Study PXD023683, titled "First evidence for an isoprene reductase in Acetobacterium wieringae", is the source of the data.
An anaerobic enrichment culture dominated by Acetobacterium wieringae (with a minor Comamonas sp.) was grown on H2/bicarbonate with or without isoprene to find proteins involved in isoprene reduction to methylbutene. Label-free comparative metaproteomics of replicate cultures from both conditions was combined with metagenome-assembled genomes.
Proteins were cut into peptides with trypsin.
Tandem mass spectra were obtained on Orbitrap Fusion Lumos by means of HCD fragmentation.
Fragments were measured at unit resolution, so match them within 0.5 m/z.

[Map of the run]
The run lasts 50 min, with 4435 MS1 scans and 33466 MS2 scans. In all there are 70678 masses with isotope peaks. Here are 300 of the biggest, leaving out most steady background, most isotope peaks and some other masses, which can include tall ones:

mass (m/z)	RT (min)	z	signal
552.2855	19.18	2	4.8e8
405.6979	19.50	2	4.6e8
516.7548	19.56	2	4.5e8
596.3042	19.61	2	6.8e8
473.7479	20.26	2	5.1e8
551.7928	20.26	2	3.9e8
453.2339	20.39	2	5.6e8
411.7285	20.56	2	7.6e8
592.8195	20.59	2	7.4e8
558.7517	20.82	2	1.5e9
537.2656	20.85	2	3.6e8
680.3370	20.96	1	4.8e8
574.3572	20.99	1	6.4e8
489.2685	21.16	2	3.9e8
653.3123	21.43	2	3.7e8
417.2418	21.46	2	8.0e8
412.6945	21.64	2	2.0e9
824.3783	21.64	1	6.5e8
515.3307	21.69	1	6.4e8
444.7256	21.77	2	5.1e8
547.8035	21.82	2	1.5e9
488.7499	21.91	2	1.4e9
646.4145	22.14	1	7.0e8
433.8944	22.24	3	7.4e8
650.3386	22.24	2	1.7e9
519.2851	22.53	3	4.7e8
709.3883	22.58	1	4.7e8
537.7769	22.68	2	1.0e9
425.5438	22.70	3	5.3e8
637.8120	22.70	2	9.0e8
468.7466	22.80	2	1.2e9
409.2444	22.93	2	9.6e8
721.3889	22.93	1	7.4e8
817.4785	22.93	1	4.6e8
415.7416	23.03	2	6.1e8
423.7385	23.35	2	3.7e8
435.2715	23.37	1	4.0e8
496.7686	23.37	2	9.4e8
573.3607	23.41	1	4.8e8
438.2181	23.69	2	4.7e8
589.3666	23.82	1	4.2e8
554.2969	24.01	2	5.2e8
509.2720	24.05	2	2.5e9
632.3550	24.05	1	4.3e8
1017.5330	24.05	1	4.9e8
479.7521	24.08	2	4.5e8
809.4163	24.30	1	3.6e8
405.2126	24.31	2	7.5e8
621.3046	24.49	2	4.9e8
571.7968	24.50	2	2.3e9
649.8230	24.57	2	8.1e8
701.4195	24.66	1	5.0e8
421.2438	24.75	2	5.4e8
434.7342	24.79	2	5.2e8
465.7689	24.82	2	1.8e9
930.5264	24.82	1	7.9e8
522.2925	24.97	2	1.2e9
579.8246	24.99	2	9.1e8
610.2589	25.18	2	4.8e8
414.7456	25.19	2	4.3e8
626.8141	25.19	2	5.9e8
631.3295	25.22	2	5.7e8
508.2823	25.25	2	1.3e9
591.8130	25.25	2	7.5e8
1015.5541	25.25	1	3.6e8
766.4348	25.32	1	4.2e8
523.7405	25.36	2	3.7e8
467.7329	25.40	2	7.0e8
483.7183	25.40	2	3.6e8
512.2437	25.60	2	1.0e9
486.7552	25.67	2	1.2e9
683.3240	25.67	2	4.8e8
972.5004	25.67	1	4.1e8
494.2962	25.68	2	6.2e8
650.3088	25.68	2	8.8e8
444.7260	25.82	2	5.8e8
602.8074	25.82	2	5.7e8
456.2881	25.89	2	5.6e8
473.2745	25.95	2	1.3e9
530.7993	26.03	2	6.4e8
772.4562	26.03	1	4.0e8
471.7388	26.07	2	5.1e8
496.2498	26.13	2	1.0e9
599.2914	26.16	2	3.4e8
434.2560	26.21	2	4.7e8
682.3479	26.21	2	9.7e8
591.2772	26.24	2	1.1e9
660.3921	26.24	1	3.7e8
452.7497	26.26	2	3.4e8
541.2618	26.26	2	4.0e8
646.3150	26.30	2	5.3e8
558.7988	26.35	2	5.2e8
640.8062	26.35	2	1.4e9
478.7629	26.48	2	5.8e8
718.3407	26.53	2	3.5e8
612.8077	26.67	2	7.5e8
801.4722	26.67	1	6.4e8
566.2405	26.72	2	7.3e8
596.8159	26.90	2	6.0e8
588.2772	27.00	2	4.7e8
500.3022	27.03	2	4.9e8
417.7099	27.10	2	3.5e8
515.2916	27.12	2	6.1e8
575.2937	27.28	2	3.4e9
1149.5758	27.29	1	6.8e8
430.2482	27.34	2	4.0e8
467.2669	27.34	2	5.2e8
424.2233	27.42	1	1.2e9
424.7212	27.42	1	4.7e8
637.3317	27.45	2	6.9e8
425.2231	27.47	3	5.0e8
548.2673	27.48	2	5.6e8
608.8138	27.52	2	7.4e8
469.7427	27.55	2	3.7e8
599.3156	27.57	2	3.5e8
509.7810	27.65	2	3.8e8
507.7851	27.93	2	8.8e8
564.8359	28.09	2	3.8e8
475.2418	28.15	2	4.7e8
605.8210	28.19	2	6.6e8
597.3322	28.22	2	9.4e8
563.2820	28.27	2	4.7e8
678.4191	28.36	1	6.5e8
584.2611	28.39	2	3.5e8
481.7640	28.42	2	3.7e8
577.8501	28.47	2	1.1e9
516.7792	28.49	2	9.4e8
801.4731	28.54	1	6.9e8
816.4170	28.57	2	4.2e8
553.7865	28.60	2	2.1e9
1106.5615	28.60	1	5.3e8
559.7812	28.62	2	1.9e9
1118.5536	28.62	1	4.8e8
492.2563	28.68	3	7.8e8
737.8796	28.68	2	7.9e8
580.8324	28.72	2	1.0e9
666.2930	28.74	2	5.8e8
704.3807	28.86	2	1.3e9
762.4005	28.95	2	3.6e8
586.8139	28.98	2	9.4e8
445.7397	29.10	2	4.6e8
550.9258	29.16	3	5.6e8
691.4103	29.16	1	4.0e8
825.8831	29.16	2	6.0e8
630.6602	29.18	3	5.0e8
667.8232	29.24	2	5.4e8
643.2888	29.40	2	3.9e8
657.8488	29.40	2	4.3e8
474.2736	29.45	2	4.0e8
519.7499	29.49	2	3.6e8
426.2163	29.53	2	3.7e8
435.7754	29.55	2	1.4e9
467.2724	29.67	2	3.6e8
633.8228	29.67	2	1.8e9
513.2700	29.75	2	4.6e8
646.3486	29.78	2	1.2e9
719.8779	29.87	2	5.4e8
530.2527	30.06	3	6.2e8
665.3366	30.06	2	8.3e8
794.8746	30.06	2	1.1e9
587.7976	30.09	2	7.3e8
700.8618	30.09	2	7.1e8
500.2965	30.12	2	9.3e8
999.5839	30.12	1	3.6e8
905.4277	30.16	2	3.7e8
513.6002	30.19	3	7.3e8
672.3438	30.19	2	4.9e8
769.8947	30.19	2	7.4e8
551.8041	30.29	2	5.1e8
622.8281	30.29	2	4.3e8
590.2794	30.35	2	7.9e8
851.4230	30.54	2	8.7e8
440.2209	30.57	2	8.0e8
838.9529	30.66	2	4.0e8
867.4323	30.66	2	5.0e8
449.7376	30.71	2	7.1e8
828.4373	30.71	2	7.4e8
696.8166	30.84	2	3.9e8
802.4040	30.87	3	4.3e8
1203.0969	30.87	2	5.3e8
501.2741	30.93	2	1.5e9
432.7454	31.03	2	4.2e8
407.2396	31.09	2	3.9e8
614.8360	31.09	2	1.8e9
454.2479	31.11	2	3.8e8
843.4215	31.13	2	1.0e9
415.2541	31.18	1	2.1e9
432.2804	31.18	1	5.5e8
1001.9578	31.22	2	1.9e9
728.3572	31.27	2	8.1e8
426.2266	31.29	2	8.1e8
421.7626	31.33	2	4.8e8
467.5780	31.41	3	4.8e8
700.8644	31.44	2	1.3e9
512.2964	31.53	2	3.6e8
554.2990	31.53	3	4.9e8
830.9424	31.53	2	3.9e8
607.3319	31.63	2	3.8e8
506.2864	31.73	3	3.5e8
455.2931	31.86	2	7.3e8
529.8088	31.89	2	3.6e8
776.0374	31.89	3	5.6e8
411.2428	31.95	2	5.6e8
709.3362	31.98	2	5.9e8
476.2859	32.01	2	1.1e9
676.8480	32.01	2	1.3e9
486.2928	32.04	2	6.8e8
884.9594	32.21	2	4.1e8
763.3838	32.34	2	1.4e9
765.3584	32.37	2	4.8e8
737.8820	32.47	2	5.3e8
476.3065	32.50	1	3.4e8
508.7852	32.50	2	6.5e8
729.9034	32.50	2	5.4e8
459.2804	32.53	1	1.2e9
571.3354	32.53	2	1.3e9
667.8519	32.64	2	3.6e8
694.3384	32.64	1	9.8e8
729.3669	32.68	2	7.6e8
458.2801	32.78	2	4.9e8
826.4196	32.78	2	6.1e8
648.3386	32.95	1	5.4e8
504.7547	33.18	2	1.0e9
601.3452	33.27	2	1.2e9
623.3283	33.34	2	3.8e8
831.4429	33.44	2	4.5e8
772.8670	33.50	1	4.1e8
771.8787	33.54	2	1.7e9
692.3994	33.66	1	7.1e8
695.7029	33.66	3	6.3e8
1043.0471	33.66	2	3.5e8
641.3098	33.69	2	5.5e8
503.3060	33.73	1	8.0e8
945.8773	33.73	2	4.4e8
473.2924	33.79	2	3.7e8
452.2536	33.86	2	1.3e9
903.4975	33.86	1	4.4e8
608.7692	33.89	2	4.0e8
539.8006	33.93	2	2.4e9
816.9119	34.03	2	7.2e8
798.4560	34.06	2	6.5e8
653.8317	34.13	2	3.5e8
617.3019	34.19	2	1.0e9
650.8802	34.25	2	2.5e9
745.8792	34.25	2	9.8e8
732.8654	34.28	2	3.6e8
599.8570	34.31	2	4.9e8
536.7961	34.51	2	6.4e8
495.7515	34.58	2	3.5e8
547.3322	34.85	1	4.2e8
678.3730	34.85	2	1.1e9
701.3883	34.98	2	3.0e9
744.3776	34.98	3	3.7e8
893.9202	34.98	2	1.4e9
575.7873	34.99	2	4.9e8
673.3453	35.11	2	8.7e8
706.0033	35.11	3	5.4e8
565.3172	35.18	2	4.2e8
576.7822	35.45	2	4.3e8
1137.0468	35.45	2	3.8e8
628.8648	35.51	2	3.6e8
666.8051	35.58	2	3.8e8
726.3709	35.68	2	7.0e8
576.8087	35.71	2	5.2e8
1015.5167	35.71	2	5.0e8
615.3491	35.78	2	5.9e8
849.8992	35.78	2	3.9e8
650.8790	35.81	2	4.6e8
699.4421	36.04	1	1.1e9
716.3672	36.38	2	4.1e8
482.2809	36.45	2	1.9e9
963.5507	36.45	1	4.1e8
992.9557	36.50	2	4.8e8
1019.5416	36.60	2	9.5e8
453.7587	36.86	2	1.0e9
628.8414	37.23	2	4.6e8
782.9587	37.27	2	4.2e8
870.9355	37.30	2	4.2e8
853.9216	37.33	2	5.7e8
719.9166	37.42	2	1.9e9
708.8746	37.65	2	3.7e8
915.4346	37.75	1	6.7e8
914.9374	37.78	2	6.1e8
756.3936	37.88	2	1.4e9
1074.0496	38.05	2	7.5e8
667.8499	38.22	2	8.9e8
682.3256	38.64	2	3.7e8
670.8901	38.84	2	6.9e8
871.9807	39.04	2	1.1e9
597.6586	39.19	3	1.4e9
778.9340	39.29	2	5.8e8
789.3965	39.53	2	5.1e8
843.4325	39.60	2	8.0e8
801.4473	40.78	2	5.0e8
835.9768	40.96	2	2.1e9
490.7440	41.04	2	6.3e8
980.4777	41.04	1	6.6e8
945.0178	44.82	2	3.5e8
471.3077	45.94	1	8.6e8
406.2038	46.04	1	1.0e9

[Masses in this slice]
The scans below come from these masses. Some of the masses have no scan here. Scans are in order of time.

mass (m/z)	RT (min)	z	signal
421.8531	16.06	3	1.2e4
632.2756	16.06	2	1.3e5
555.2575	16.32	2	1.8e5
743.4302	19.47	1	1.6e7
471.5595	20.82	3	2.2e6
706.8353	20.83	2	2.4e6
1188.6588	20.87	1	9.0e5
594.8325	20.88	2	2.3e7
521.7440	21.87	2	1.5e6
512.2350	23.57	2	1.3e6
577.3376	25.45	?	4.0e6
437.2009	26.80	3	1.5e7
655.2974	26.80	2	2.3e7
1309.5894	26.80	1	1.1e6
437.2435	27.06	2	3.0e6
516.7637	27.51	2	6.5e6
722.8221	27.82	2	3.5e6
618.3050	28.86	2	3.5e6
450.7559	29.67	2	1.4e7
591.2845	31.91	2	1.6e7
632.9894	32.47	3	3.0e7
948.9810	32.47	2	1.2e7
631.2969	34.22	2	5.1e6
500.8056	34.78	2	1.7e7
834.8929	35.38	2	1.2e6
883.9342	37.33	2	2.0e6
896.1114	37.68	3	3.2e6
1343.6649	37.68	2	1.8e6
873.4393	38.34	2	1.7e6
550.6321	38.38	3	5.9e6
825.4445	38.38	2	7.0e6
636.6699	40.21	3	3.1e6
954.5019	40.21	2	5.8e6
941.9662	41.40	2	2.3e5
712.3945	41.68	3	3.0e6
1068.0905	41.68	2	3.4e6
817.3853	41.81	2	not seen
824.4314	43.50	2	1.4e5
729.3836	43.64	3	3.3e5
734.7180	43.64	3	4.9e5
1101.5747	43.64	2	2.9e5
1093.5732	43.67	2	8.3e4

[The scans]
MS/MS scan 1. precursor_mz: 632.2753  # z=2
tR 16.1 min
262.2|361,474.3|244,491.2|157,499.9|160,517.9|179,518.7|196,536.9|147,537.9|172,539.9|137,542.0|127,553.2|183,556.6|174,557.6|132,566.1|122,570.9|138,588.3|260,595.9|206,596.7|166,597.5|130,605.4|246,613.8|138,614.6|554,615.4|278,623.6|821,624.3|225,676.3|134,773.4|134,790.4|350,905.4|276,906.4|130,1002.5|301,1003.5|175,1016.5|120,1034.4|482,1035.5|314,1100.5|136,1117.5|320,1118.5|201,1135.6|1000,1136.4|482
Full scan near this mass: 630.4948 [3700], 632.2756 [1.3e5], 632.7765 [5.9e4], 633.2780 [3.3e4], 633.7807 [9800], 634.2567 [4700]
Peak labels: 262.2 y2 +DK, 491.2 y4 +ND, 605.4 y5 +N, 676.3 y6 +A, 790.4 y7 +N, 905.4 y8 +D, 1034.4 y9 +E, 517.9 y9(2+), 1135.6 y10 +T, 474.3 b4, 588.3 b5 +N, 773.4 b7 +AN, 1002.5 b9 +ND, 1117.5 b10 +D, 1016.5 y9-H2O, 1100.5 b10-NH3, 623.6 prec-H2O(2+), 906.4 y8 M+1, 1003.5 b9 M+1, 1035.5 y9 M+1, 1118.5 b10 M+1, 1136.4 y10 M+1
Ranking:
1) KTEDNANNDDK, firm, 99%

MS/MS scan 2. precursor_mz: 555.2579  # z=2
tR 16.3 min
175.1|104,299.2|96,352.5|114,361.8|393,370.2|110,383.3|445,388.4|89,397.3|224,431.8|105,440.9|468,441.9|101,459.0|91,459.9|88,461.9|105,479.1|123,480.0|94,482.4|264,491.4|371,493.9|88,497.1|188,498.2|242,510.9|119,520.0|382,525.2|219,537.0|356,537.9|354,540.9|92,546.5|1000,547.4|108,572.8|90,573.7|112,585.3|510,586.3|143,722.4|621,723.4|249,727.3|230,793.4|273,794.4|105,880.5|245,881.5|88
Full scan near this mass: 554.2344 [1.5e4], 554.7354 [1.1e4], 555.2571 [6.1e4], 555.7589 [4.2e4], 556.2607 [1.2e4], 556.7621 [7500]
Peak labels: 175.1 y1 +R, 383.3 y3 +HA, 498.2 y4 +D, 585.3 y5 +S, 722.4 y6 +H, 361.8 y6(2+), 793.4 y7 +A, 397.3 y7(2+), 880.5 y8 +S, 440.9 y8(2+), 491.4 y9(2+) +T, 520.0 y10(2+) +G, 525.2 b6, 727.3 b8 +SD, 299.2 b4-H2O, 370.2 b5-H2O, 546.5 prec-H2O(2+), 586.3 y5 M+1, 723.4 y6 M+1, 794.4 y7 M+1, 881.5 y8 M+1
Ranking:
1) AGTSAHSDHAR, firm, 99%

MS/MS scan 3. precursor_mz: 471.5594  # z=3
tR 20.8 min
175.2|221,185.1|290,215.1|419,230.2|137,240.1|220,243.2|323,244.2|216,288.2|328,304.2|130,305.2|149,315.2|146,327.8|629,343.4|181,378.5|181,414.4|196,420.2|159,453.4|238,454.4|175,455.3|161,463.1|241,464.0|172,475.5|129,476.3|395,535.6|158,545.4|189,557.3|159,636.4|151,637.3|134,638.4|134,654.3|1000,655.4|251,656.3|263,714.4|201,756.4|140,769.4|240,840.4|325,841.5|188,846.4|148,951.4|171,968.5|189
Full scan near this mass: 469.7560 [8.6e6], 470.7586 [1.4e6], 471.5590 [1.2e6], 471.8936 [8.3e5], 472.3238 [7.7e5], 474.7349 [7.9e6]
Peak labels: 305.2 y3 +GTK, 420.2 y4 +D, 557.3 y5 +H, 654.3 y6 +P, 327.8 y6(2+), 769.4 y7 +D, 840.4 y8 +A, 968.5 y9 +Q, 535.6 y10(2+) +T, 243.2 b2 +IE, 230.2 y2-H2O, 636.4 y6-H2O, 951.4 y9-NH3, 215.1 a2, 655.4 y6 M+1, 841.5 y8 M+1
Ranking:
1) IETTQADPHDGTK, firm, 99%

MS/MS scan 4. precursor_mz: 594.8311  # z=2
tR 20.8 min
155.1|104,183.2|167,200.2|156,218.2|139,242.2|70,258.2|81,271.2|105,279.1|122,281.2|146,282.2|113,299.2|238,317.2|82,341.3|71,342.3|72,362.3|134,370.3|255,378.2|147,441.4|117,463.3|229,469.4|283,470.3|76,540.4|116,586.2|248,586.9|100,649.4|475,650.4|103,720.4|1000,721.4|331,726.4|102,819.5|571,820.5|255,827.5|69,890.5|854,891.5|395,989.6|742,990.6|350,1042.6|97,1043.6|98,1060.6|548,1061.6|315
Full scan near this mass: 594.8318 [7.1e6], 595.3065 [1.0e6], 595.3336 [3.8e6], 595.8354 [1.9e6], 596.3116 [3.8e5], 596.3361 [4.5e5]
Peak labels: 362.3 y3 +SQK, 463.3 y4 +T, 649.4 y6 +GE, 720.4 y7 +A, 819.5 y8 +V, 890.5 y9 +A, 989.6 y10 +V, 1060.6 y11 +A, 200.2 b2 +KA, 299.2 b3 +V, 370.3 b4 +A, 469.4 b5 +V, 540.4 b6 +A, 726.4 b8 +GE, 827.5 b9 +T, 1042.6 b11 +SQ, 258.2 y2-NH3, 1043.6 y11-NH3, 183.2 b2-NH3, 281.2 b3-H2O, 271.2 a3, 342.3 a4, 441.4 a5, 586.2 prec-H2O(2+), 470.3 b5 M+1, 650.4 y6 M+1, 721.4 y7 M+1, 820.5 y8 M+1, 891.5 y9 M+1, 990.6 y10 M+1, 1061.6 y11 M+1
Ranking:
1) KAVAVAGETSQK, firm, 99%

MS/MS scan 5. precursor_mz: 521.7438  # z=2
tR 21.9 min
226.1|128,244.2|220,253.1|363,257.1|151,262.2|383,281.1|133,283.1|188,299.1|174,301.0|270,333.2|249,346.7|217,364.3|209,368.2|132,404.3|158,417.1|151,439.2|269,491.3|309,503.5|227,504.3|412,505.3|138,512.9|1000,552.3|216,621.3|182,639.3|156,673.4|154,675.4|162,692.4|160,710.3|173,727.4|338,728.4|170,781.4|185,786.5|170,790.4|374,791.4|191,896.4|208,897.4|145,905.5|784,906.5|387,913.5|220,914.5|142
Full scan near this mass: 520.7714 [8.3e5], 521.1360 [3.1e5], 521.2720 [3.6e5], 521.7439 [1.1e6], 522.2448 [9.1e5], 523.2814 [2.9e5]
Peak labels: 262.2 y2 +DK, 333.2 y3 +A, 404.3 y4 +A, 491.3 y5 +S, 675.4 y7 +AL, 790.4 y8 +D, 905.5 y9 +D, 253.1 b2 +HD, 368.2 b3 +D, 439.2 b4 +A, 552.3 b5 +L, 639.3 b6 +S, 710.3 b7 +A, 781.4 b8 +A, 896.4 b9 +D, 244.2 y2-H2O, 621.3 b6-H2O, 692.4 b7-H2O, 512.9 prec-H2O(2+), 791.4 y8 M+1, 897.4 b9 M+1, 906.5 y9 M+1
Ranking:
1) HDDALSAADK, firm, 99%

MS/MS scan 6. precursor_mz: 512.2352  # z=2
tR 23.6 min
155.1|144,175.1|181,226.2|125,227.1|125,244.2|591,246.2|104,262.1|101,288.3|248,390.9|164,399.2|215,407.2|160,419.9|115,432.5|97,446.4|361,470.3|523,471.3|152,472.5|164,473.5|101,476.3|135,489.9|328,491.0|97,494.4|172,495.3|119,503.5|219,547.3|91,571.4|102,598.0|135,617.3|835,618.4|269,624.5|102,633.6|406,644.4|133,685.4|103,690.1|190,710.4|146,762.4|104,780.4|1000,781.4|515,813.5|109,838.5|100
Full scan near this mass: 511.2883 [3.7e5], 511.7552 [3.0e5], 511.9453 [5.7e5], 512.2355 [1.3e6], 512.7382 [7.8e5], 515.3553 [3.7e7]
Peak labels: 175.1 y1 +R, 262.1 y2 +S, 399.2 y3 +H, 470.3 y4 +A, 617.3 y5 +F, 780.4 y6 +Y, 390.9 y6(2+), 244.2 b2 +DQ, 407.2 b3 +Y, 226.2 b2-H2O, 227.1 b2-NH3, 762.4 b6 or y6-H2O, 503.5 prec-H2O(2+), 471.3 y4 M+1, 618.4 y5 M+1, 781.4 y6 M+1
Ranking:
1) DQYFAHSR, firm, 99%

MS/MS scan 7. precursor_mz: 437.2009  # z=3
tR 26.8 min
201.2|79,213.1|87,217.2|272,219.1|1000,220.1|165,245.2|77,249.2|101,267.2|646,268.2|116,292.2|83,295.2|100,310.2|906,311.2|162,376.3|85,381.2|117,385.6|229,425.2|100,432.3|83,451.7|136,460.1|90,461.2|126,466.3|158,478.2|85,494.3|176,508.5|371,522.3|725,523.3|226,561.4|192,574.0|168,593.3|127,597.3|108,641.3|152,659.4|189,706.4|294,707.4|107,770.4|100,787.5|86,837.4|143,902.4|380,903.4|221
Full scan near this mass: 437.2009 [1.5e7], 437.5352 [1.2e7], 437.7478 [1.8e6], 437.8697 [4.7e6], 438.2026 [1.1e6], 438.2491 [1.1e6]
Peak labels: 310.2 y2 +YK, 425.2 y3 +D, 522.3 y4 +P, 659.4 y5 +H, 787.5 y6 +Q, 902.4 y7 +D, 451.7 y7(2+), 508.5 y8(2+) +L, 574.0 y9(2+) +M, 295.2 b2 +YM, 292.2 y2-H2O, 641.3 y5-H2O, 267.2 a2, 770.4 b6-H2O or y6-NH3, 903.4 y7 M+1
Ranking:
1) YMLDQHPDYK, firm, 99%

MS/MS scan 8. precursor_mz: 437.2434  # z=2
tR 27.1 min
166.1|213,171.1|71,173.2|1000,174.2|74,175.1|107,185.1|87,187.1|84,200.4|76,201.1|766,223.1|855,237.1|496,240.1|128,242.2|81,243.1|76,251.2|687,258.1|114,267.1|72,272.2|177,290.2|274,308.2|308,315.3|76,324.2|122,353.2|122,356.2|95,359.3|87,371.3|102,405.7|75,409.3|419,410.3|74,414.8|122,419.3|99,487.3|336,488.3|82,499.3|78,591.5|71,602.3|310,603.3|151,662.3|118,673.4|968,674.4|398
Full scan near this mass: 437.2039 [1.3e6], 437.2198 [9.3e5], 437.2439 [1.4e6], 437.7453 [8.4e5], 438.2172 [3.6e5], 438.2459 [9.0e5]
Peak labels: 175.1 y1 +R, 359.3 y3 +AL, 487.3 y4 +Q, 602.3 y5 +D, 673.4 y6 +A, 201.1 b2 +SL, 272.2 b3 +A, 173.2 a2, 488.3 y4 M+1, 603.3 y5 M+1, 674.4 y6 M+1
Ranking:
1) SLADQALR, fair, 80%

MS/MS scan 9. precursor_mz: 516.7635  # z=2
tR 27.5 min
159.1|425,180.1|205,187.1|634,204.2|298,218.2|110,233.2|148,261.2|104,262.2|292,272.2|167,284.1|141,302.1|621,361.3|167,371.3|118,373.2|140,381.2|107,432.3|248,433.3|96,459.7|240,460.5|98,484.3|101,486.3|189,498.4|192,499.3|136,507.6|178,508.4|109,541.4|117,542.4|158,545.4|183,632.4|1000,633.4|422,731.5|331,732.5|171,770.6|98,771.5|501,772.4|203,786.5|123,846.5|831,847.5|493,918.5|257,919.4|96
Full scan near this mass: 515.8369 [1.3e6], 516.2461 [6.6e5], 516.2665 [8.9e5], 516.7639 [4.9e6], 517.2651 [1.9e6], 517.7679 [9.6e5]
Peak labels: 262.2 y2 +DK, 361.3 y3 +V, 432.3 y4 +A, 545.4 y5 +L, 632.4 y6 +S, 731.5 y7 +V, 846.5 y8 +D, 187.1 b2 +GE, 302.1 b3 +D, 771.5 b8, 284.1 b3-H2O, 159.1 a2, 373.2 a4, 433.3 y4 M+1, 633.4 y6 M+1, 732.5 y7 M+1, 772.4 b8 M+1, 847.5 y8 M+1
Ranking:
1) GEDVSLAVDK, firm, 99%

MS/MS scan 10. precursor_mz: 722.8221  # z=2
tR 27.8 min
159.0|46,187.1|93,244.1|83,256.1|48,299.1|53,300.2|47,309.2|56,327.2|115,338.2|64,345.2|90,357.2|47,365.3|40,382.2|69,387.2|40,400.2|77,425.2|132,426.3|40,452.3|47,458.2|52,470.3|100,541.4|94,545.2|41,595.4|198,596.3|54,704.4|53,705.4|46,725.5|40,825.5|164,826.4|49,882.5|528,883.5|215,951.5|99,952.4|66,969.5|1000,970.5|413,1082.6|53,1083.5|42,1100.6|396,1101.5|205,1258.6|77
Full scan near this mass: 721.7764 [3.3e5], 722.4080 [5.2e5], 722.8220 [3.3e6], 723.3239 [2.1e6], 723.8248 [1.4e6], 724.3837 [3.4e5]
Peak labels: 338.2 y2 +YR, 425.2 y3 +S, 595.4 y5 +GL, 825.5 y7 +TE, 882.5 y8 +G, 969.5 y9 +S, 1100.6 y10 +M, 1258.6 y12 +GT, 187.1 b2 +AD, 244.1 b3 +G, 345.2 b4 +T, 951.5 y9-H2O, 1082.6 y10-H2O, 327.2 b4-H2O, 458.2 b5-H2O, 545.2 b6-H2O, 159.0 a2, 426.3 y3 M+1, 596.3 y5 M+1, 826.4 y7 M+1, 883.5 y8 M+1, 970.5 y9 M+1, 1101.5 y10 M+1
Ranking:
1) ADGTMSGTEGLSYR, firm, 99%

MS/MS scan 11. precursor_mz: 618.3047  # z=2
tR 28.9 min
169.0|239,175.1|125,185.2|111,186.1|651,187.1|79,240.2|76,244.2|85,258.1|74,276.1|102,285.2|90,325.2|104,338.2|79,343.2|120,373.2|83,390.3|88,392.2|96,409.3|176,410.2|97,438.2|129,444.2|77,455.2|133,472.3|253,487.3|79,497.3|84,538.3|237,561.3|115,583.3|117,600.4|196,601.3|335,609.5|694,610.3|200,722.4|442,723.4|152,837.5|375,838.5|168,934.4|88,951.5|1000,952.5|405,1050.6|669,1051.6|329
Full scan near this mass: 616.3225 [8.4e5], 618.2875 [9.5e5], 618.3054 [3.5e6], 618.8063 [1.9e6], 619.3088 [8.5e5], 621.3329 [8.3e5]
Peak labels: 175.1 y1 +R, 338.2 y2 +Y, 409.3 y3 +A, 538.3 y4 +E, 722.4 y6 +LA, 837.5 y7 +D, 951.5 y8 +N, 1050.6 y9 +V, 186.1 b2 +GQ, 285.2 b3 +V, 392.2 y3-NH3, 934.4 y8-NH3, 169.0 b2-NH3, 497.3 b5-NH3, 723.4 y6 M+1, 838.5 y7 M+1, 952.5 y8 M+1, 1051.6 y9 M+1
Ranking:
1) GQVNDLAEAYR, firm, 99%

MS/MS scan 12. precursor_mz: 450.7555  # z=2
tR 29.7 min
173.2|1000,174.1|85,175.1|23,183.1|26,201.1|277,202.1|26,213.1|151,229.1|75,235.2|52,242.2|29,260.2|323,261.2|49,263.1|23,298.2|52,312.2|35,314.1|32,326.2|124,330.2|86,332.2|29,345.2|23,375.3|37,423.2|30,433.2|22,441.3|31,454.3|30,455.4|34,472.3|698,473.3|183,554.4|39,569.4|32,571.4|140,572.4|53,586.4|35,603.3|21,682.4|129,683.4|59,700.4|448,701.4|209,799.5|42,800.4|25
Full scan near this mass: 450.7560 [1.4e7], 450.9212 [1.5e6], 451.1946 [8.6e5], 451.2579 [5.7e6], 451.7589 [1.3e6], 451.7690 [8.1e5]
Peak labels: 260.2 y2 +IK, 375.3 y3 +D, 472.3 y4 +P, 571.4 y5 +V, 700.4 y6 +E, 799.5 y7 +V, 201.1 b2 +TV, 330.2 b3 +E, 242.2 y2-H2O, 454.3 y4-H2O, 455.4 y4-NH3, 554.4 y5-NH3, 682.4 y6-H2O, 183.1 b2-H2O, 312.2 b3-H2O, 173.2 a2, 473.3 y4 M+1, 572.4 y5 M+1, 701.4 y6 M+1, 800.4 y7 M+1
Ranking:
1) TVEVPDIK, firm, 99%

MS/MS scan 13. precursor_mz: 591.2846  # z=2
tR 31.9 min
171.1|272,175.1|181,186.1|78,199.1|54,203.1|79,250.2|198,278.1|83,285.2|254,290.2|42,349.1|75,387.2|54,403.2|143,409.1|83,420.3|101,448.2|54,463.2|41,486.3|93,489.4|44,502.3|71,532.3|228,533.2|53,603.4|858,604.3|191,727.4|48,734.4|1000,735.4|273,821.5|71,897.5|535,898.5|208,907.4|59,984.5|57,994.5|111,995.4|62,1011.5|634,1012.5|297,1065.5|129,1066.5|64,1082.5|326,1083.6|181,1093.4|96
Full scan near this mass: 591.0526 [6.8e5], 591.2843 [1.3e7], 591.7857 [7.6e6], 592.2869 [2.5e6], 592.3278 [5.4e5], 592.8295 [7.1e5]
Peak labels: 175.1 y1 +R, 290.2 y2 +D, 403.2 y3 +L, 532.3 y4 +E, 603.4 y5 +A, 734.4 y6 +M, 897.5 y7 +Y, 1011.5 y8 +N, 1082.5 y9 +A, 171.1 b2 +VA, 285.2 b3 +N, 448.2 b4 +Y, 994.5 y8-NH3, 1065.5 y9-NH3, 420.3 a4, 533.2 y4 M+1, 604.3 y5 M+1, 735.4 y6 M+1, 898.5 y7 M+1, 995.4 y8-NH3 M+1, 1012.5 y8 M+1, 1066.5 y9-NH3 M+1, 1083.6 y9 M+1
Ranking:
1) VANYMAELDR, firm, 99%

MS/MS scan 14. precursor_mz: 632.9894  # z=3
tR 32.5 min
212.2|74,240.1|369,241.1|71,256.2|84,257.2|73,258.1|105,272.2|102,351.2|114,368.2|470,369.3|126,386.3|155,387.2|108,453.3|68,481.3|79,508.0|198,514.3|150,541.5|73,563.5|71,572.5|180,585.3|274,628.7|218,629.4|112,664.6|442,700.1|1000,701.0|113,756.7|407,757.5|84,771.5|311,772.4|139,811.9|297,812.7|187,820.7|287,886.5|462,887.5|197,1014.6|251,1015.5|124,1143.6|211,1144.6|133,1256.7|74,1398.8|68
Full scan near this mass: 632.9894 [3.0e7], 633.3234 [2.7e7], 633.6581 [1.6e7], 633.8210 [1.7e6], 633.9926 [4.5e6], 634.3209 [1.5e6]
Peak labels: 272.2 y2 +PR, 386.3 y3 +N, 514.3 y4 +Q, 585.3 y5 +A, 771.5 y6 +W, 886.5 y7 +D, 1014.6 y8 +K, 508.0 y8(2+), 1143.6 y9 +E, 572.5 y9(2+), 1256.7 y10 +L, 628.7 y10(2+), 664.6 y11(2+) +A, 1398.8 y12 +A, 700.1 y12(2+), 820.7 y14(2+) +QI, 258.1 b2 +EQ, 563.5 y9-H2O(2+), 240.1 b2-H2O, 481.3 b4-H2O, 368.2 b3-H2O or y3-H2O, 756.7 y13(2+) or b13(2+), 772.4 y6 M+1, 887.5 y7 M+1, 1015.5 y8 M+1, 1144.6 y9 M+1
Ranking:
1) EQQIAALEKDWAQNPR, firm, 99%

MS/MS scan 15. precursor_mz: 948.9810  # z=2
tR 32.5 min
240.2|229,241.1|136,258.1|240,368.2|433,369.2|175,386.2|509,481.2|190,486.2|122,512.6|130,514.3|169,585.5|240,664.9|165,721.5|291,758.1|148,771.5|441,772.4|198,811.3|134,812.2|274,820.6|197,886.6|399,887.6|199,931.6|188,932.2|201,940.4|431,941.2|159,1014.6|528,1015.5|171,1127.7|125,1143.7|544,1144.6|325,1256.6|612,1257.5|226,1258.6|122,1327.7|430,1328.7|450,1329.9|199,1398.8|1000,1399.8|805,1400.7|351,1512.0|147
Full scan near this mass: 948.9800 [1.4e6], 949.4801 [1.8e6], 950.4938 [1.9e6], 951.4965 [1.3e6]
The same neutral mass as scan 14, at another charge and at about the same time. Recurring here: that scan's y5, y6, y7, y8, y9, y10, y12 and y14(2+).
Peak labels: 514.3 y4, 585.5 y5 +A, 771.5 y6 +W, 886.6 y7 +D, 1014.6 y8 +K, 1143.7 y9 +E, 1256.6 y10 +L, 1327.7 y11 +A, 1398.8 y12 +A, 820.6 y14(2+) +QI, 258.1 b2 +EQ, 240.2 b2-H2O, 481.2 b4-H2O, 368.2 b3-H2O or y3-H2O, 386.2 y3 or b3, 1512.0 y13 or b13, 940.4 prec-H2O(2+), 772.4 y6 M+1, 887.6 y7 M+1, 1015.5 y8 M+1, 1144.6 y9 M+1, 1257.5 y10 M+1, 1328.7 y11 M+1, 1399.8 y12 M+1
Ranking:
1) EQQIAALEKDWAQNPR, firm, 99%

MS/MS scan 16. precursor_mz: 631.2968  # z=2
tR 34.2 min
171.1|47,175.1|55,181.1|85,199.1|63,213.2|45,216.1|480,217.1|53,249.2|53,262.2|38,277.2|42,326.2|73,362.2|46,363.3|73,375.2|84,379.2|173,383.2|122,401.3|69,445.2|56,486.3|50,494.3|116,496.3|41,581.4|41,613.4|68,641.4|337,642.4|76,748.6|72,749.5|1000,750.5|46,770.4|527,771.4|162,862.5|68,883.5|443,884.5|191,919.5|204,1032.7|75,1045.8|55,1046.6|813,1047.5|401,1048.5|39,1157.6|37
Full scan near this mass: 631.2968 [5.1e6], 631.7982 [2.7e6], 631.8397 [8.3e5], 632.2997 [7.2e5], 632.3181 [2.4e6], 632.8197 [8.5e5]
Peak labels: 175.1 y1 +R, 262.2 y2 +S, 363.3 y3 +T, 494.3 y4 +M, 641.4 y5 +F, 770.4 y6 +E, 883.5 y7 +L, 1046.6 y8 +Y, 216.1 b2 +SQ, 379.2 b3 +Y, 1157.6 y9-NH3, 199.1 b2-NH3, 362.2 b3-NH3, 642.4 y5 M+1, 771.4 y6 M+1, 884.5 y7 M+1, 1047.5 y8 M+1
Ranking:
1) SQYLEFMTSR, firm, 99%

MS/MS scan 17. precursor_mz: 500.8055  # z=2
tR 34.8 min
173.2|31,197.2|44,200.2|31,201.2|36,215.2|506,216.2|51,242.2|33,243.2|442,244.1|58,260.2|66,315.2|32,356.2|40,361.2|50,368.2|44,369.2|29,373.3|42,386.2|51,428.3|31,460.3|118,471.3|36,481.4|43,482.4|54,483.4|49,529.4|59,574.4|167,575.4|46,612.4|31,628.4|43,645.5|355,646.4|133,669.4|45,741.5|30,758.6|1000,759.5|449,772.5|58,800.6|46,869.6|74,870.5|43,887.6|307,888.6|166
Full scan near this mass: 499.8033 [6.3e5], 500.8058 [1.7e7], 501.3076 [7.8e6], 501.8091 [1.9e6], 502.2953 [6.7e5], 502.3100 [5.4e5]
Peak labels: 260.2 y2 +LK, 373.3 y3 +L, 460.3 y4 +S, 574.4 y5 +N, 645.5 y6 +A, 758.6 y7 +L, 887.6 y8 +E, 243.2 b2 +LE, 356.2 b3 +L, 242.2 y2-H2O, 869.6 y8-H2O, 215.2 a2, 575.4 y5 M+1, 646.4 y6 M+1, 759.5 y7 M+1, 888.6 y8 M+1
Ranking:
1) LELANSLLK, firm, 99%

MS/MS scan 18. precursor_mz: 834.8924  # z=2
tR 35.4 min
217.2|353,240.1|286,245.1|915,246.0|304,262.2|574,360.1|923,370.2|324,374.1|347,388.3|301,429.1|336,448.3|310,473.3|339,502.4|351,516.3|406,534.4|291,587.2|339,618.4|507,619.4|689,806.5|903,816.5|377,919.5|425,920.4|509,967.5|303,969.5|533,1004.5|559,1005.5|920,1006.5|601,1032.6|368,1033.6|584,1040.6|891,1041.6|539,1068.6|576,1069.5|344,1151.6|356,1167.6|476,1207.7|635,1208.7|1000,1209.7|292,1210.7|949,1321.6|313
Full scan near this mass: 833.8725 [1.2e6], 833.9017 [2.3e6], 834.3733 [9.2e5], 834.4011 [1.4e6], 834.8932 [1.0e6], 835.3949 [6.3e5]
Peak labels: 448.3 y4, 618.4 y6 +GL, 806.5 y8 +GM, 969.5 y9 +Y, 1040.6 y10 +A, 1210.7 y12 +GI, 245.1 b2 +DE, 360.1 b3 +D, 516.3 b5 +VG, 920.4 b9, 217.2 a2, 1041.6 y10 M+1
Ranking:
1) DEDVGIAYGMGLTAEK, firm, 99%

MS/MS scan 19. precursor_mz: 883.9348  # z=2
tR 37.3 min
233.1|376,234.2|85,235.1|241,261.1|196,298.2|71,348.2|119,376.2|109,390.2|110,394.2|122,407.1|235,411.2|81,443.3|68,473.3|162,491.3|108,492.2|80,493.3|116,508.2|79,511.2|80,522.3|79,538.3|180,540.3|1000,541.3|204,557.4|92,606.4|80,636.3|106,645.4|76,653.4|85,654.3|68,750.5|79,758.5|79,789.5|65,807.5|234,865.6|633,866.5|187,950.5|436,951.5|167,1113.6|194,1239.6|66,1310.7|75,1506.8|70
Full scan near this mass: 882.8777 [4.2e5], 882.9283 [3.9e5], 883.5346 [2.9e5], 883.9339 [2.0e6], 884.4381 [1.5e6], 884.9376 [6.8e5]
Peak labels: 443.3 y4, 540.3 y5 +P, 653.4 y6 +I, 950.5 y9 +PEA, 1113.6 y10 +Y, 557.4 y10(2+), 1506.8 y13 +ETY, 261.1 b2 +FI, 390.2 b3 +E, 491.3 b4 +T, 654.3 b5 +Y, 522.3 y5-H2O, 473.3 b4-H2O, 636.3 b5-H2O, 233.1 a2, 789.5 a6, 541.3 y5 M+1, 951.5 y9 M+1
Ranking:
1) FIETYYPEAIPHLSS, firm, 99%

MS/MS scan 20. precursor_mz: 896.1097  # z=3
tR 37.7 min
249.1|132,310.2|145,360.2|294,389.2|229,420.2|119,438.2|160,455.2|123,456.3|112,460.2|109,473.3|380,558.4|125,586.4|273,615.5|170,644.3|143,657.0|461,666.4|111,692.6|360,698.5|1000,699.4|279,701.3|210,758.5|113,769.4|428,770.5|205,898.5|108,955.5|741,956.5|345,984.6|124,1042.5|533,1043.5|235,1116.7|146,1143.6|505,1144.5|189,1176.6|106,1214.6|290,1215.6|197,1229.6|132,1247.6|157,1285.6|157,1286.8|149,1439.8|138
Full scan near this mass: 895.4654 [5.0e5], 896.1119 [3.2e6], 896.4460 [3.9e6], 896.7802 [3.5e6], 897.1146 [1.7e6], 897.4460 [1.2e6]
Peak labels: 310.2 y2 +YK, 438.2 y3 +Q, 698.5 y5 +PY, 769.4 y6 +A, 898.5 y7 +E, 955.5 y8 +G, 1042.5 y9 +S, 1143.6 y10 +T, 1214.6 y11 +A, 1285.6 y12 +A, 360.2 b4, 473.3 b5 +I, 586.4 b6 +I, 1116.7 b11, 1229.6 b12 +L, 615.5 b12(2+), 420.2 y3-H2O, 455.2 b5-H2O, 657.0 b13-H2O(2+), 692.6 b14-H2O(2+), 701.3 b7 or b14(2+), 984.6 b10-H2O or y19-H2O(2+), 699.4 y5 M+1, 956.5 y8 M+1, 1144.5 y10 M+1, 1215.6 y11 M+1, 1286.8 y12 M+1
Ranking:
1) SSGQIIDSTINLTAAATSGEAPYQYK, firm, 99%

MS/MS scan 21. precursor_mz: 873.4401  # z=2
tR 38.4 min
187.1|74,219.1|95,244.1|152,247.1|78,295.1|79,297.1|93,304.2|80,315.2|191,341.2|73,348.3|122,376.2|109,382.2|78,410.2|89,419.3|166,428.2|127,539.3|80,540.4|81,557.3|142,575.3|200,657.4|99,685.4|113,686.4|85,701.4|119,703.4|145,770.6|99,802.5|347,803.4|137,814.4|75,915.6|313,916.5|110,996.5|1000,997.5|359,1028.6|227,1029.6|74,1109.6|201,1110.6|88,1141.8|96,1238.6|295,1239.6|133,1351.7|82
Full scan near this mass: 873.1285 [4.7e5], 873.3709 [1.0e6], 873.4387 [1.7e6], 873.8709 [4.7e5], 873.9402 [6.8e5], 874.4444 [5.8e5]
Peak labels: 348.3 y4, 419.3 y5 +A, 575.3 y7 +GV, 703.4 y8 +Q, 802.5 y9 +V, 915.6 y10 +I, 1028.6 y11 +L, 1141.8 y12 +L, 247.1 b2 +DM, 376.2 b3 +E, 187.1 y2-NH3, 557.3 y7-H2O, 685.4 y8-H2O, 701.4 b6-NH3, 814.4 b7-NH3, 219.1 a2, 916.5 y10 M+1, 1029.6 y11 M+1
Ranking:
1) DMENDLLIVQGVAGSGK, firm, 99%

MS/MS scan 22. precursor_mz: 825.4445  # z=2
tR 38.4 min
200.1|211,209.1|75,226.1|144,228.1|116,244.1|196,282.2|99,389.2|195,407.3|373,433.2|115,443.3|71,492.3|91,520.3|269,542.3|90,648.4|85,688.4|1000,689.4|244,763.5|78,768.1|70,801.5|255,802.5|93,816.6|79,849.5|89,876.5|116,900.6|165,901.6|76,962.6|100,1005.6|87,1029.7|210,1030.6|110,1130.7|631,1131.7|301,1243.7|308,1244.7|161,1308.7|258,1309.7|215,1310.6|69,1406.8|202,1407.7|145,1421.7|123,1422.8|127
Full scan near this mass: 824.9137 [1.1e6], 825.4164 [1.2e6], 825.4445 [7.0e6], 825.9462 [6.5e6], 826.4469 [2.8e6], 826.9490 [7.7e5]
Peak labels: 688.4 y6, 801.5 y7 +I, 900.6 y8 +V, 1029.7 y9 +E, 1130.7 y10 +T, 1243.7 y11 +L, 1406.8 y12 +Y, 768.1 y13(2+) +K, 244.1 b2 +DK, 849.5 b7, 962.6 b8 +I, 226.1 b2-H2O, 492.3 a4, 389.2 b3-H2O or y3-H2O, 407.3 y3 or b3, 520.3 y4 or b4, 816.6 prec-H2O(2+), 689.4 y6 M+1, 802.5 y7 M+1, 901.6 y8 M+1, 1030.6 y9 M+1, 1131.7 y10 M+1, 1244.7 y11 M+1, 1407.7 y12 M+1
Ranking:
1) DKYLTEVIPALMEK, firm, 99%

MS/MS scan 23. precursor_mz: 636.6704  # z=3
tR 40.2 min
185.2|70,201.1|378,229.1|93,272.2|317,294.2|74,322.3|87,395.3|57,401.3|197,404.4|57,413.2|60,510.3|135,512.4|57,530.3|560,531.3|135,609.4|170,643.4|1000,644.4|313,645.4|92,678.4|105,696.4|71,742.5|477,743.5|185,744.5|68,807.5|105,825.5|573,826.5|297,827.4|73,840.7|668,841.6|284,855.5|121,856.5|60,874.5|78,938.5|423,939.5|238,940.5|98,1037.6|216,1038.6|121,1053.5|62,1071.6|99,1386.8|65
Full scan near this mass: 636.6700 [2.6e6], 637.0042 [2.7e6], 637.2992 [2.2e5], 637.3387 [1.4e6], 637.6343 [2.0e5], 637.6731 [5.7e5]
Peak labels: 272.2 y2 +PR, 401.3 y3 +E, 530.3 y4 +E, 643.4 y5 +I, 322.3 y5(2+), 742.5 y6 +V, 855.5 y7 +L, 1071.6 y9 +SE, 1386.8 y12 +TDV, 840.7 y15(2+) +PPV, 229.1 b2 +DI, 1053.5 b10, 512.4 y4-H2O, 201.1 a2, 395.3 a4, 531.3 y4 M+1, 644.4 y5 M+1, 856.5 y7 M+1
Ranking:
1) DIPPVTDVSELVIEEPR, firm, 99%

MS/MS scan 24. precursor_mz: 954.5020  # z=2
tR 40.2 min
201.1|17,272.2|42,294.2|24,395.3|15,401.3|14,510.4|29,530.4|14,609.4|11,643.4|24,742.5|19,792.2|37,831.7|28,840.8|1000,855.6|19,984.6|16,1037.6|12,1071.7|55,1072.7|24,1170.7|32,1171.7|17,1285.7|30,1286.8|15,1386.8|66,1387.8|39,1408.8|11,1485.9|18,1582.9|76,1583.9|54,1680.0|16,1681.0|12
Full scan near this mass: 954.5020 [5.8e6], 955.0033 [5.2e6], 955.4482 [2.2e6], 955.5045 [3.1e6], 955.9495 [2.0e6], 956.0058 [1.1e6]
Same neutral mass as scan 23, in a different charge state and at about the same time. Shared peaks include scan 23's y3, y4, y5, y6, y7, y9, y12 and y15(2+).
Peak labels: 272.2 y2 +PR, 401.3 y3 +E, 530.4 y4 +E, 643.4 y5 +I, 742.5 y6 +V, 855.6 y7 +L, 1071.7 y9 +SE, 1170.7 y10 +V, 1285.7 y11 +D, 1386.8 y12 +T, 1485.9 y13 +V, 1582.9 y14 +P, 792.2 y14(2+), 1680.0 y15 +P, 840.8 y15(2+), 831.7 y15-H2O(2+), 1072.7 y9 M+1, 1171.7 y10 M+1, 1286.8 y11 M+1, 1387.8 y12 M+1, 1583.9 y14 M+1, 1681.0 y15 M+1
Ranking:
1) DIPPVTDVSELVIEEPR, firm, 99%

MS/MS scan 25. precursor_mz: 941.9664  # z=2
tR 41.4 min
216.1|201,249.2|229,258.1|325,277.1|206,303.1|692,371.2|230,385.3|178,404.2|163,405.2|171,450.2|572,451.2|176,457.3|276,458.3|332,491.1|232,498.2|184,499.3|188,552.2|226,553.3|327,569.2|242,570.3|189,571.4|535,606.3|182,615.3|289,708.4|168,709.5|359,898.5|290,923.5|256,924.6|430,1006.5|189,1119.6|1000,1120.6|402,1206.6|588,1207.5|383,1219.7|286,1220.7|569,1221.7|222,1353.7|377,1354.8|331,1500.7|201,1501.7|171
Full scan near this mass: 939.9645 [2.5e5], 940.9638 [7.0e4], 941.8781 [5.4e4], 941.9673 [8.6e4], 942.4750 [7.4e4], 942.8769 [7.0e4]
Peak labels: 553.3 y4, 709.5 y6 +GV, 1220.7 y10, 277.1 b2 +YL, 249.2 a2, 1221.7 y10 M+1
Ranking:
1) YLSADLPWLDGVYN(deam)QK, speculative, 20%
2) YLSADLPWLDGVYNQ(deam)K, speculative, 15%
Same sequence; the site is what is uncertain.

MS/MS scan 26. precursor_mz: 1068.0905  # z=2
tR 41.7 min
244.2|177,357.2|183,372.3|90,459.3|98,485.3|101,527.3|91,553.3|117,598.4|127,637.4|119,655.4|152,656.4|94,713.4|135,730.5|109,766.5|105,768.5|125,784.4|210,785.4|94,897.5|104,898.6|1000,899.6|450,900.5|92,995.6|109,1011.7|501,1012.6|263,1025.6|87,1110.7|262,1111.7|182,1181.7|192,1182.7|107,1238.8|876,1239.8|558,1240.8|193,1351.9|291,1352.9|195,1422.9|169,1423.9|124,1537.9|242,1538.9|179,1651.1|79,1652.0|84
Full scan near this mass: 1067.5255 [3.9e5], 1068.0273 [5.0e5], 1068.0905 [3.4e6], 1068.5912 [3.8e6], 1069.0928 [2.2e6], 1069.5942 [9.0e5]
Peak labels: 244.2 y2 +PK, 372.3 y4 +GA, 459.3 y5 +S, 730.5 y8 +GTL, 898.6 y10 +PA, 1011.7 y11 +L, 1110.7 y12 +V, 1181.7 y13 +A, 1238.8 y14 +G, 1351.9 y15 +L, 1422.9 y16 +A, 1537.9 y17 +D, 1651.1 y18 +L, 357.2 b4, 485.3 b5 +Q, 598.4 b6 +L, 713.4 b7 +D, 784.4 b8 +A, 897.5 b9 +L, 1025.6 b11 +GA, 655.4 y7-H2O, 766.5 b8-H2O, 785.4 b8 M+1, 899.6 y10 M+1, 1012.6 y11 M+1, 1111.7 y12 M+1, 1182.7 y13 M+1, 1239.8 y14 M+1, 1352.9 y15 M+1, 1423.9 y16 M+1, 1538.9 y17 M+1, 1652.0 y18 M+1
Ranking:
1) AGLDQLDALGAVLPAGTLSGAPK, firm, 99%

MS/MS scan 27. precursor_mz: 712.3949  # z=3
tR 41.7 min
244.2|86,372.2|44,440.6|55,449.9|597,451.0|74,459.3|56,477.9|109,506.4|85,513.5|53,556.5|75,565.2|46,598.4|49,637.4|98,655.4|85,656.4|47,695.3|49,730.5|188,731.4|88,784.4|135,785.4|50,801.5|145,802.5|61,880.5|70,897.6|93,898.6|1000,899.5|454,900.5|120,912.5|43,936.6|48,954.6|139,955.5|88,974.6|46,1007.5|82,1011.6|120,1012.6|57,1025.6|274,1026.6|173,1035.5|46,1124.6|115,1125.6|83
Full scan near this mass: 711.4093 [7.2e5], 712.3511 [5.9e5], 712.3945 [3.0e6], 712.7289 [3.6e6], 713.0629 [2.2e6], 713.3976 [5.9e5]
Same neutral mass as scan 26, in a different charge state and at about the same time. The peaks in common include scan 26's b9, b11, y2, y4, y5, y8, y10 and y11.
Peak labels: 244.2 y2 +PK, 372.2 y4 +GA, 459.3 y5 +S, 730.5 y8 +GTL, 801.5 y9 +A, 898.6 y10 +P, 449.9 y10(2+), 1011.6 y11 +L, 506.4 y11(2+), 598.4 b6, 784.4 b8 +DA, 897.6 b9 +L, 954.6 b10 +G, 477.9 b10(2+), 1025.6 b11 +A, 513.5 b11(2+), 1124.6 b12 +V, 655.4 y7-H2O, 695.3 b7-H2O, 936.6 b10-H2O, 1007.5 b11-H2O, 731.4 y8 M+1, 785.4 b8 M+1, 802.5 y9 M+1, 899.5 y10 M+1, 955.5 b10 M+1, 1012.6 y11 M+1, 1026.6 b11 M+1, 1125.6 b12 M+1
Ranking:
1) AGLDQLDALGAVLPAGTLSGAPK, firm, 99%

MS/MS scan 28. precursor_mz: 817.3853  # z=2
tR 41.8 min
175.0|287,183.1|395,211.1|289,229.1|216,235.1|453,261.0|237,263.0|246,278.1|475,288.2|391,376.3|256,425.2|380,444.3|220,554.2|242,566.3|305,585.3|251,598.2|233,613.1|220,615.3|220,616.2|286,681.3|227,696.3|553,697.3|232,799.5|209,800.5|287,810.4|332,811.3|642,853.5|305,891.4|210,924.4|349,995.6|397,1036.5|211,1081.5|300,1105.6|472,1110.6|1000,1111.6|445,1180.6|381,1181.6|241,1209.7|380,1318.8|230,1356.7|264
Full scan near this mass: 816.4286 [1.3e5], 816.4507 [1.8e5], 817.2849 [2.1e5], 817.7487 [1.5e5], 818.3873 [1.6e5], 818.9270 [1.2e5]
Peak labels: 175.0 y1 +R, 696.3 y5, 811.3 y6 +D, 924.4 y7 +L, 995.6 y8 +A, 1110.6 y9 +D, 1209.7 y10 +V, 1356.7 y11 +F, 278.1 b2 +YN, 425.2 b3 +F, 261.0 b2-NH3, 697.3 y5 M+1, 1111.6 y9 M+1
Ranking:
1) YNFVDALDYNPFR, firm, 99%

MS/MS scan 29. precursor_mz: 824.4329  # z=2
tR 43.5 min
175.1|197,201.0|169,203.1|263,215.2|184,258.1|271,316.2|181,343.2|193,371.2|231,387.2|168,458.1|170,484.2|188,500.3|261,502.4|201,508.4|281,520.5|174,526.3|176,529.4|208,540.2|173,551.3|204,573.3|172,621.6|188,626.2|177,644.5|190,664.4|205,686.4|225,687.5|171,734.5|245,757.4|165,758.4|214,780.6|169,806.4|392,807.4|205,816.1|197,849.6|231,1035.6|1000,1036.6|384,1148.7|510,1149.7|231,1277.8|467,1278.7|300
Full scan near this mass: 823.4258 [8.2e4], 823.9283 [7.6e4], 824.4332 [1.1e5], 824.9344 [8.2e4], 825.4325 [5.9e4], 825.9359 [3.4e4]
Peak labels: 175.1 y1 +R, 508.4 y4 +GYL, 621.6 y5 +L, 734.5 y6 +I, 849.6 y7 +D, 1035.6 y9 +GE, 1148.7 y10 +L, 1277.8 y11 +E, 258.1 b3 +GAE, 371.2 b4 +I, 500.3 b5 +E, 343.2 a4, 1036.6 y9 M+1, 1149.7 y10 M+1, 1278.7 y11 M+1
Ranking:
1) GAEIELGEDILGYLR, firm, 99%

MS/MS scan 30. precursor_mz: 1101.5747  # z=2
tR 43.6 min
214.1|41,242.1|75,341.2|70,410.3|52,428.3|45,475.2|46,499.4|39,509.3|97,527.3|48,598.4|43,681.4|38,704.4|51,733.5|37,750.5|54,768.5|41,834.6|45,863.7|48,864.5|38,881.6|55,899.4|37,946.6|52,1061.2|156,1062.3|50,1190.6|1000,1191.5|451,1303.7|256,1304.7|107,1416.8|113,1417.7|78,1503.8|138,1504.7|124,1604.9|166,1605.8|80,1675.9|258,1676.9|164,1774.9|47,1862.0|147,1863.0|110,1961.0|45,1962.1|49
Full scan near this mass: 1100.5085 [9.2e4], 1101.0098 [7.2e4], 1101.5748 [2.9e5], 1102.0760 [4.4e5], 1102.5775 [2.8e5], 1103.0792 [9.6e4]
Peak labels: 475.2 y4, 704.4 y6 +ND, 946.6 y8 +LE, 1190.6 y10 +PF, 1303.7 y11 +I, 1416.8 y12 +L, 1503.8 y13 +S, 1604.9 y14 +T, 1675.9 y15 +A, 1774.9 y16 +V, 1862.0 y17 +S, 1961.0 y18 +V, 242.1 b2 +QI, 341.2 b3 +V, 428.3 b4 +S, 527.3 b5 +V, 598.4 b6 +A, 410.3 b4-H2O, 509.3 b5-H2O, 681.4 b7-H2O, 768.5 b8-H2O, 881.6 b9-H2O, 214.1 a2, 499.4 a5, 1191.5 y10 M+1, 1304.7 y11 M+1, 1417.7 y12 M+1, 1504.7 y13 M+1, 1605.8 y14 M+1, 1676.9 y15 M+1, 1863.0 y17 M+1, 1962.1 y18 M+1
Ranking:
1) QIVSVATSLIPFLENDDANR, good, 95%

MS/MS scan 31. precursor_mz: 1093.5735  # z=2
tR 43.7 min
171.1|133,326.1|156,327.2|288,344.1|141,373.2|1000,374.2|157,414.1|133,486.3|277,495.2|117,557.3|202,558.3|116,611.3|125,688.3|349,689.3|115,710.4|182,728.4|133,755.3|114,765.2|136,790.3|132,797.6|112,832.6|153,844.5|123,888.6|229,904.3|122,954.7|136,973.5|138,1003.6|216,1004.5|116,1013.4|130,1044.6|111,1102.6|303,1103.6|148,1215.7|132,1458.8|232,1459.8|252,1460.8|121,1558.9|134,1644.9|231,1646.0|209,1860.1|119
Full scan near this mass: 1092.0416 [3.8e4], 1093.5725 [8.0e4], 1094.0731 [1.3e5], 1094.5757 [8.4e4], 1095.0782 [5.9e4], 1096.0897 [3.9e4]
Peak labels: 373.2 y3 +PEK, 486.3 y4 +L, 557.3 y5 +A, 688.3 y6 +M, 888.6 y8 +SI, 1003.6 y9 +D, 1102.6 y10 +V, 1215.7 y11 +I, 1458.8 y13 +DQ, 1644.9 y15 +SV, 1860.1 y17 +SQ, 327.2 b3 +VVQ, 414.1 b4 +S, 728.4 b7 +QSV, 611.3 b6-H2O, 710.4 b7-H2O, 171.1 a2, 374.2 y3 M+1, 689.3 y6 M+1, 1004.5 y9 M+1, 1103.6 y10 M+1, 1459.8 y13 M+1, 1646.0 y15 M+1
Ranking:
1) VVQSQSVDQIVDSIMALPEK, firm, 99%

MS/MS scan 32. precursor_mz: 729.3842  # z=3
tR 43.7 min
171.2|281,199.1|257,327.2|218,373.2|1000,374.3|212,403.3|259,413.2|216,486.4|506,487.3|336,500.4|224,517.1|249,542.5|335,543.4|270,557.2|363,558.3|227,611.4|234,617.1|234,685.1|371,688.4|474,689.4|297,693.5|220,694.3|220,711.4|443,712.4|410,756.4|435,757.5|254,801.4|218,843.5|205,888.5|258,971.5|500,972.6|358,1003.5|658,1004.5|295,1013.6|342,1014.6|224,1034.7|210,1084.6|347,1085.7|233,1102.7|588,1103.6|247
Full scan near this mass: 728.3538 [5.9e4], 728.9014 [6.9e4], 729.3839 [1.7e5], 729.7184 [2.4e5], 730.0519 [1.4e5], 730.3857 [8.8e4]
Same neutral mass as scan 31, in a different charge state and at about the same time. Shared peaks include scan 31's b3, y3, y4, y5, y6, y8, y9 and y10.
Peak labels: 373.2 y3 +PEK, 486.4 y4 +L, 557.2 y5 +A, 688.4 y6 +M, 801.4 y7 +I, 888.5 y8 +S, 1003.5 y9 +D, 1102.7 y10 +V, 199.1 b2 +VV, 327.2 b3 +Q, 843.5 b8, 971.5 b9 +Q, 1084.6 b10 +I, 693.5 b13(2+) +VDS, 171.2 a2, 374.3 y3 M+1, 972.6 b9 M+1, 1004.5 y9 M+1, 1085.7 b10 M+1, 1103.6 y10 M+1
Ranking:
1) VVQSQSVDQIVDSIMALPEK, firm, 99%

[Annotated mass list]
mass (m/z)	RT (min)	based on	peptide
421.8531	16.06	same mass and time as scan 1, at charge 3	KTEDNANNDDK
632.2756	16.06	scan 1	KTEDNANNDDK
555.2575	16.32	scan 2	AGTSAHSDHAR
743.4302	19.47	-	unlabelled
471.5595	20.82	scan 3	IETTQADPHDGTK
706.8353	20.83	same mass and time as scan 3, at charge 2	IETTQADPHDGTK
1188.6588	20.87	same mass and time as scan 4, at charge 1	KAVAVAGETSQK
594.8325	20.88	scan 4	KAVAVAGETSQK
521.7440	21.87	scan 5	HDDALSAADK
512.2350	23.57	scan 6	DQYFAHSR
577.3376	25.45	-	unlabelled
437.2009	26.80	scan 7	YMLDQHPDYK
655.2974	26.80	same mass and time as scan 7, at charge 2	YMLDQHPDYK
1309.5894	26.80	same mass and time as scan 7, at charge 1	YMLDQHPDYK
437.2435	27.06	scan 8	SLADQALR (uncertain)
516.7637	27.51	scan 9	GEDVSLAVDK
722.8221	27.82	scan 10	ADGTMSGTEGLSYR
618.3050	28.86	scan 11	GQVNDLAEAYR
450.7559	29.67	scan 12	TVEVPDIK
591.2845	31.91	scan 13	VANYMAELDR
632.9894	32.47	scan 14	EQQIAALEKDWAQNPR
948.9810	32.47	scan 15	EQQIAALEKDWAQNPR
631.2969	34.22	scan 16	SQYLEFMTSR
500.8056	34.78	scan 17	LELANSLLK
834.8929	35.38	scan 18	DEDVGIAYGMGLTAEK
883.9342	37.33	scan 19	FIETYYPEAIPHLSS
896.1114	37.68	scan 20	SSGQIIDSTINLTAAATSGEAPYQYK
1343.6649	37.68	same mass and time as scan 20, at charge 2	SSGQIIDSTINLTAAATSGEAPYQYK
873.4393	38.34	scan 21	DMENDLLIVQGVAGSGK
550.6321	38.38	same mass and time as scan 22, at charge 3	DKYLTEVIPALMEK
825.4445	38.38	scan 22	DKYLTEVIPALMEK
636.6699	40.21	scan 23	DIPPVTDVSELVIEEPR
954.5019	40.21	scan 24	DIPPVTDVSELVIEEPR
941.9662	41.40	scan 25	YLSADLPWLDGVYN(deam)QK (only a guess)
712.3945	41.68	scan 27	AGLDQLDALGAVLPAGTLSGAPK
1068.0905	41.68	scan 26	AGLDQLDALGAVLPAGTLSGAPK
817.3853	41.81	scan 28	YNFVDALDYNPFR
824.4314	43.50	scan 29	GAEIELGEDILGYLR
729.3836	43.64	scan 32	VVQSQSVDQIVDSIMALPEK
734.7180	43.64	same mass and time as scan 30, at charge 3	QIVSVATSLIPFLENDDANR
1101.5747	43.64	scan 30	QIVSVATSLIPFLENDDANR
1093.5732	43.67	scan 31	VVQSQSVDQIVDSIMALPEK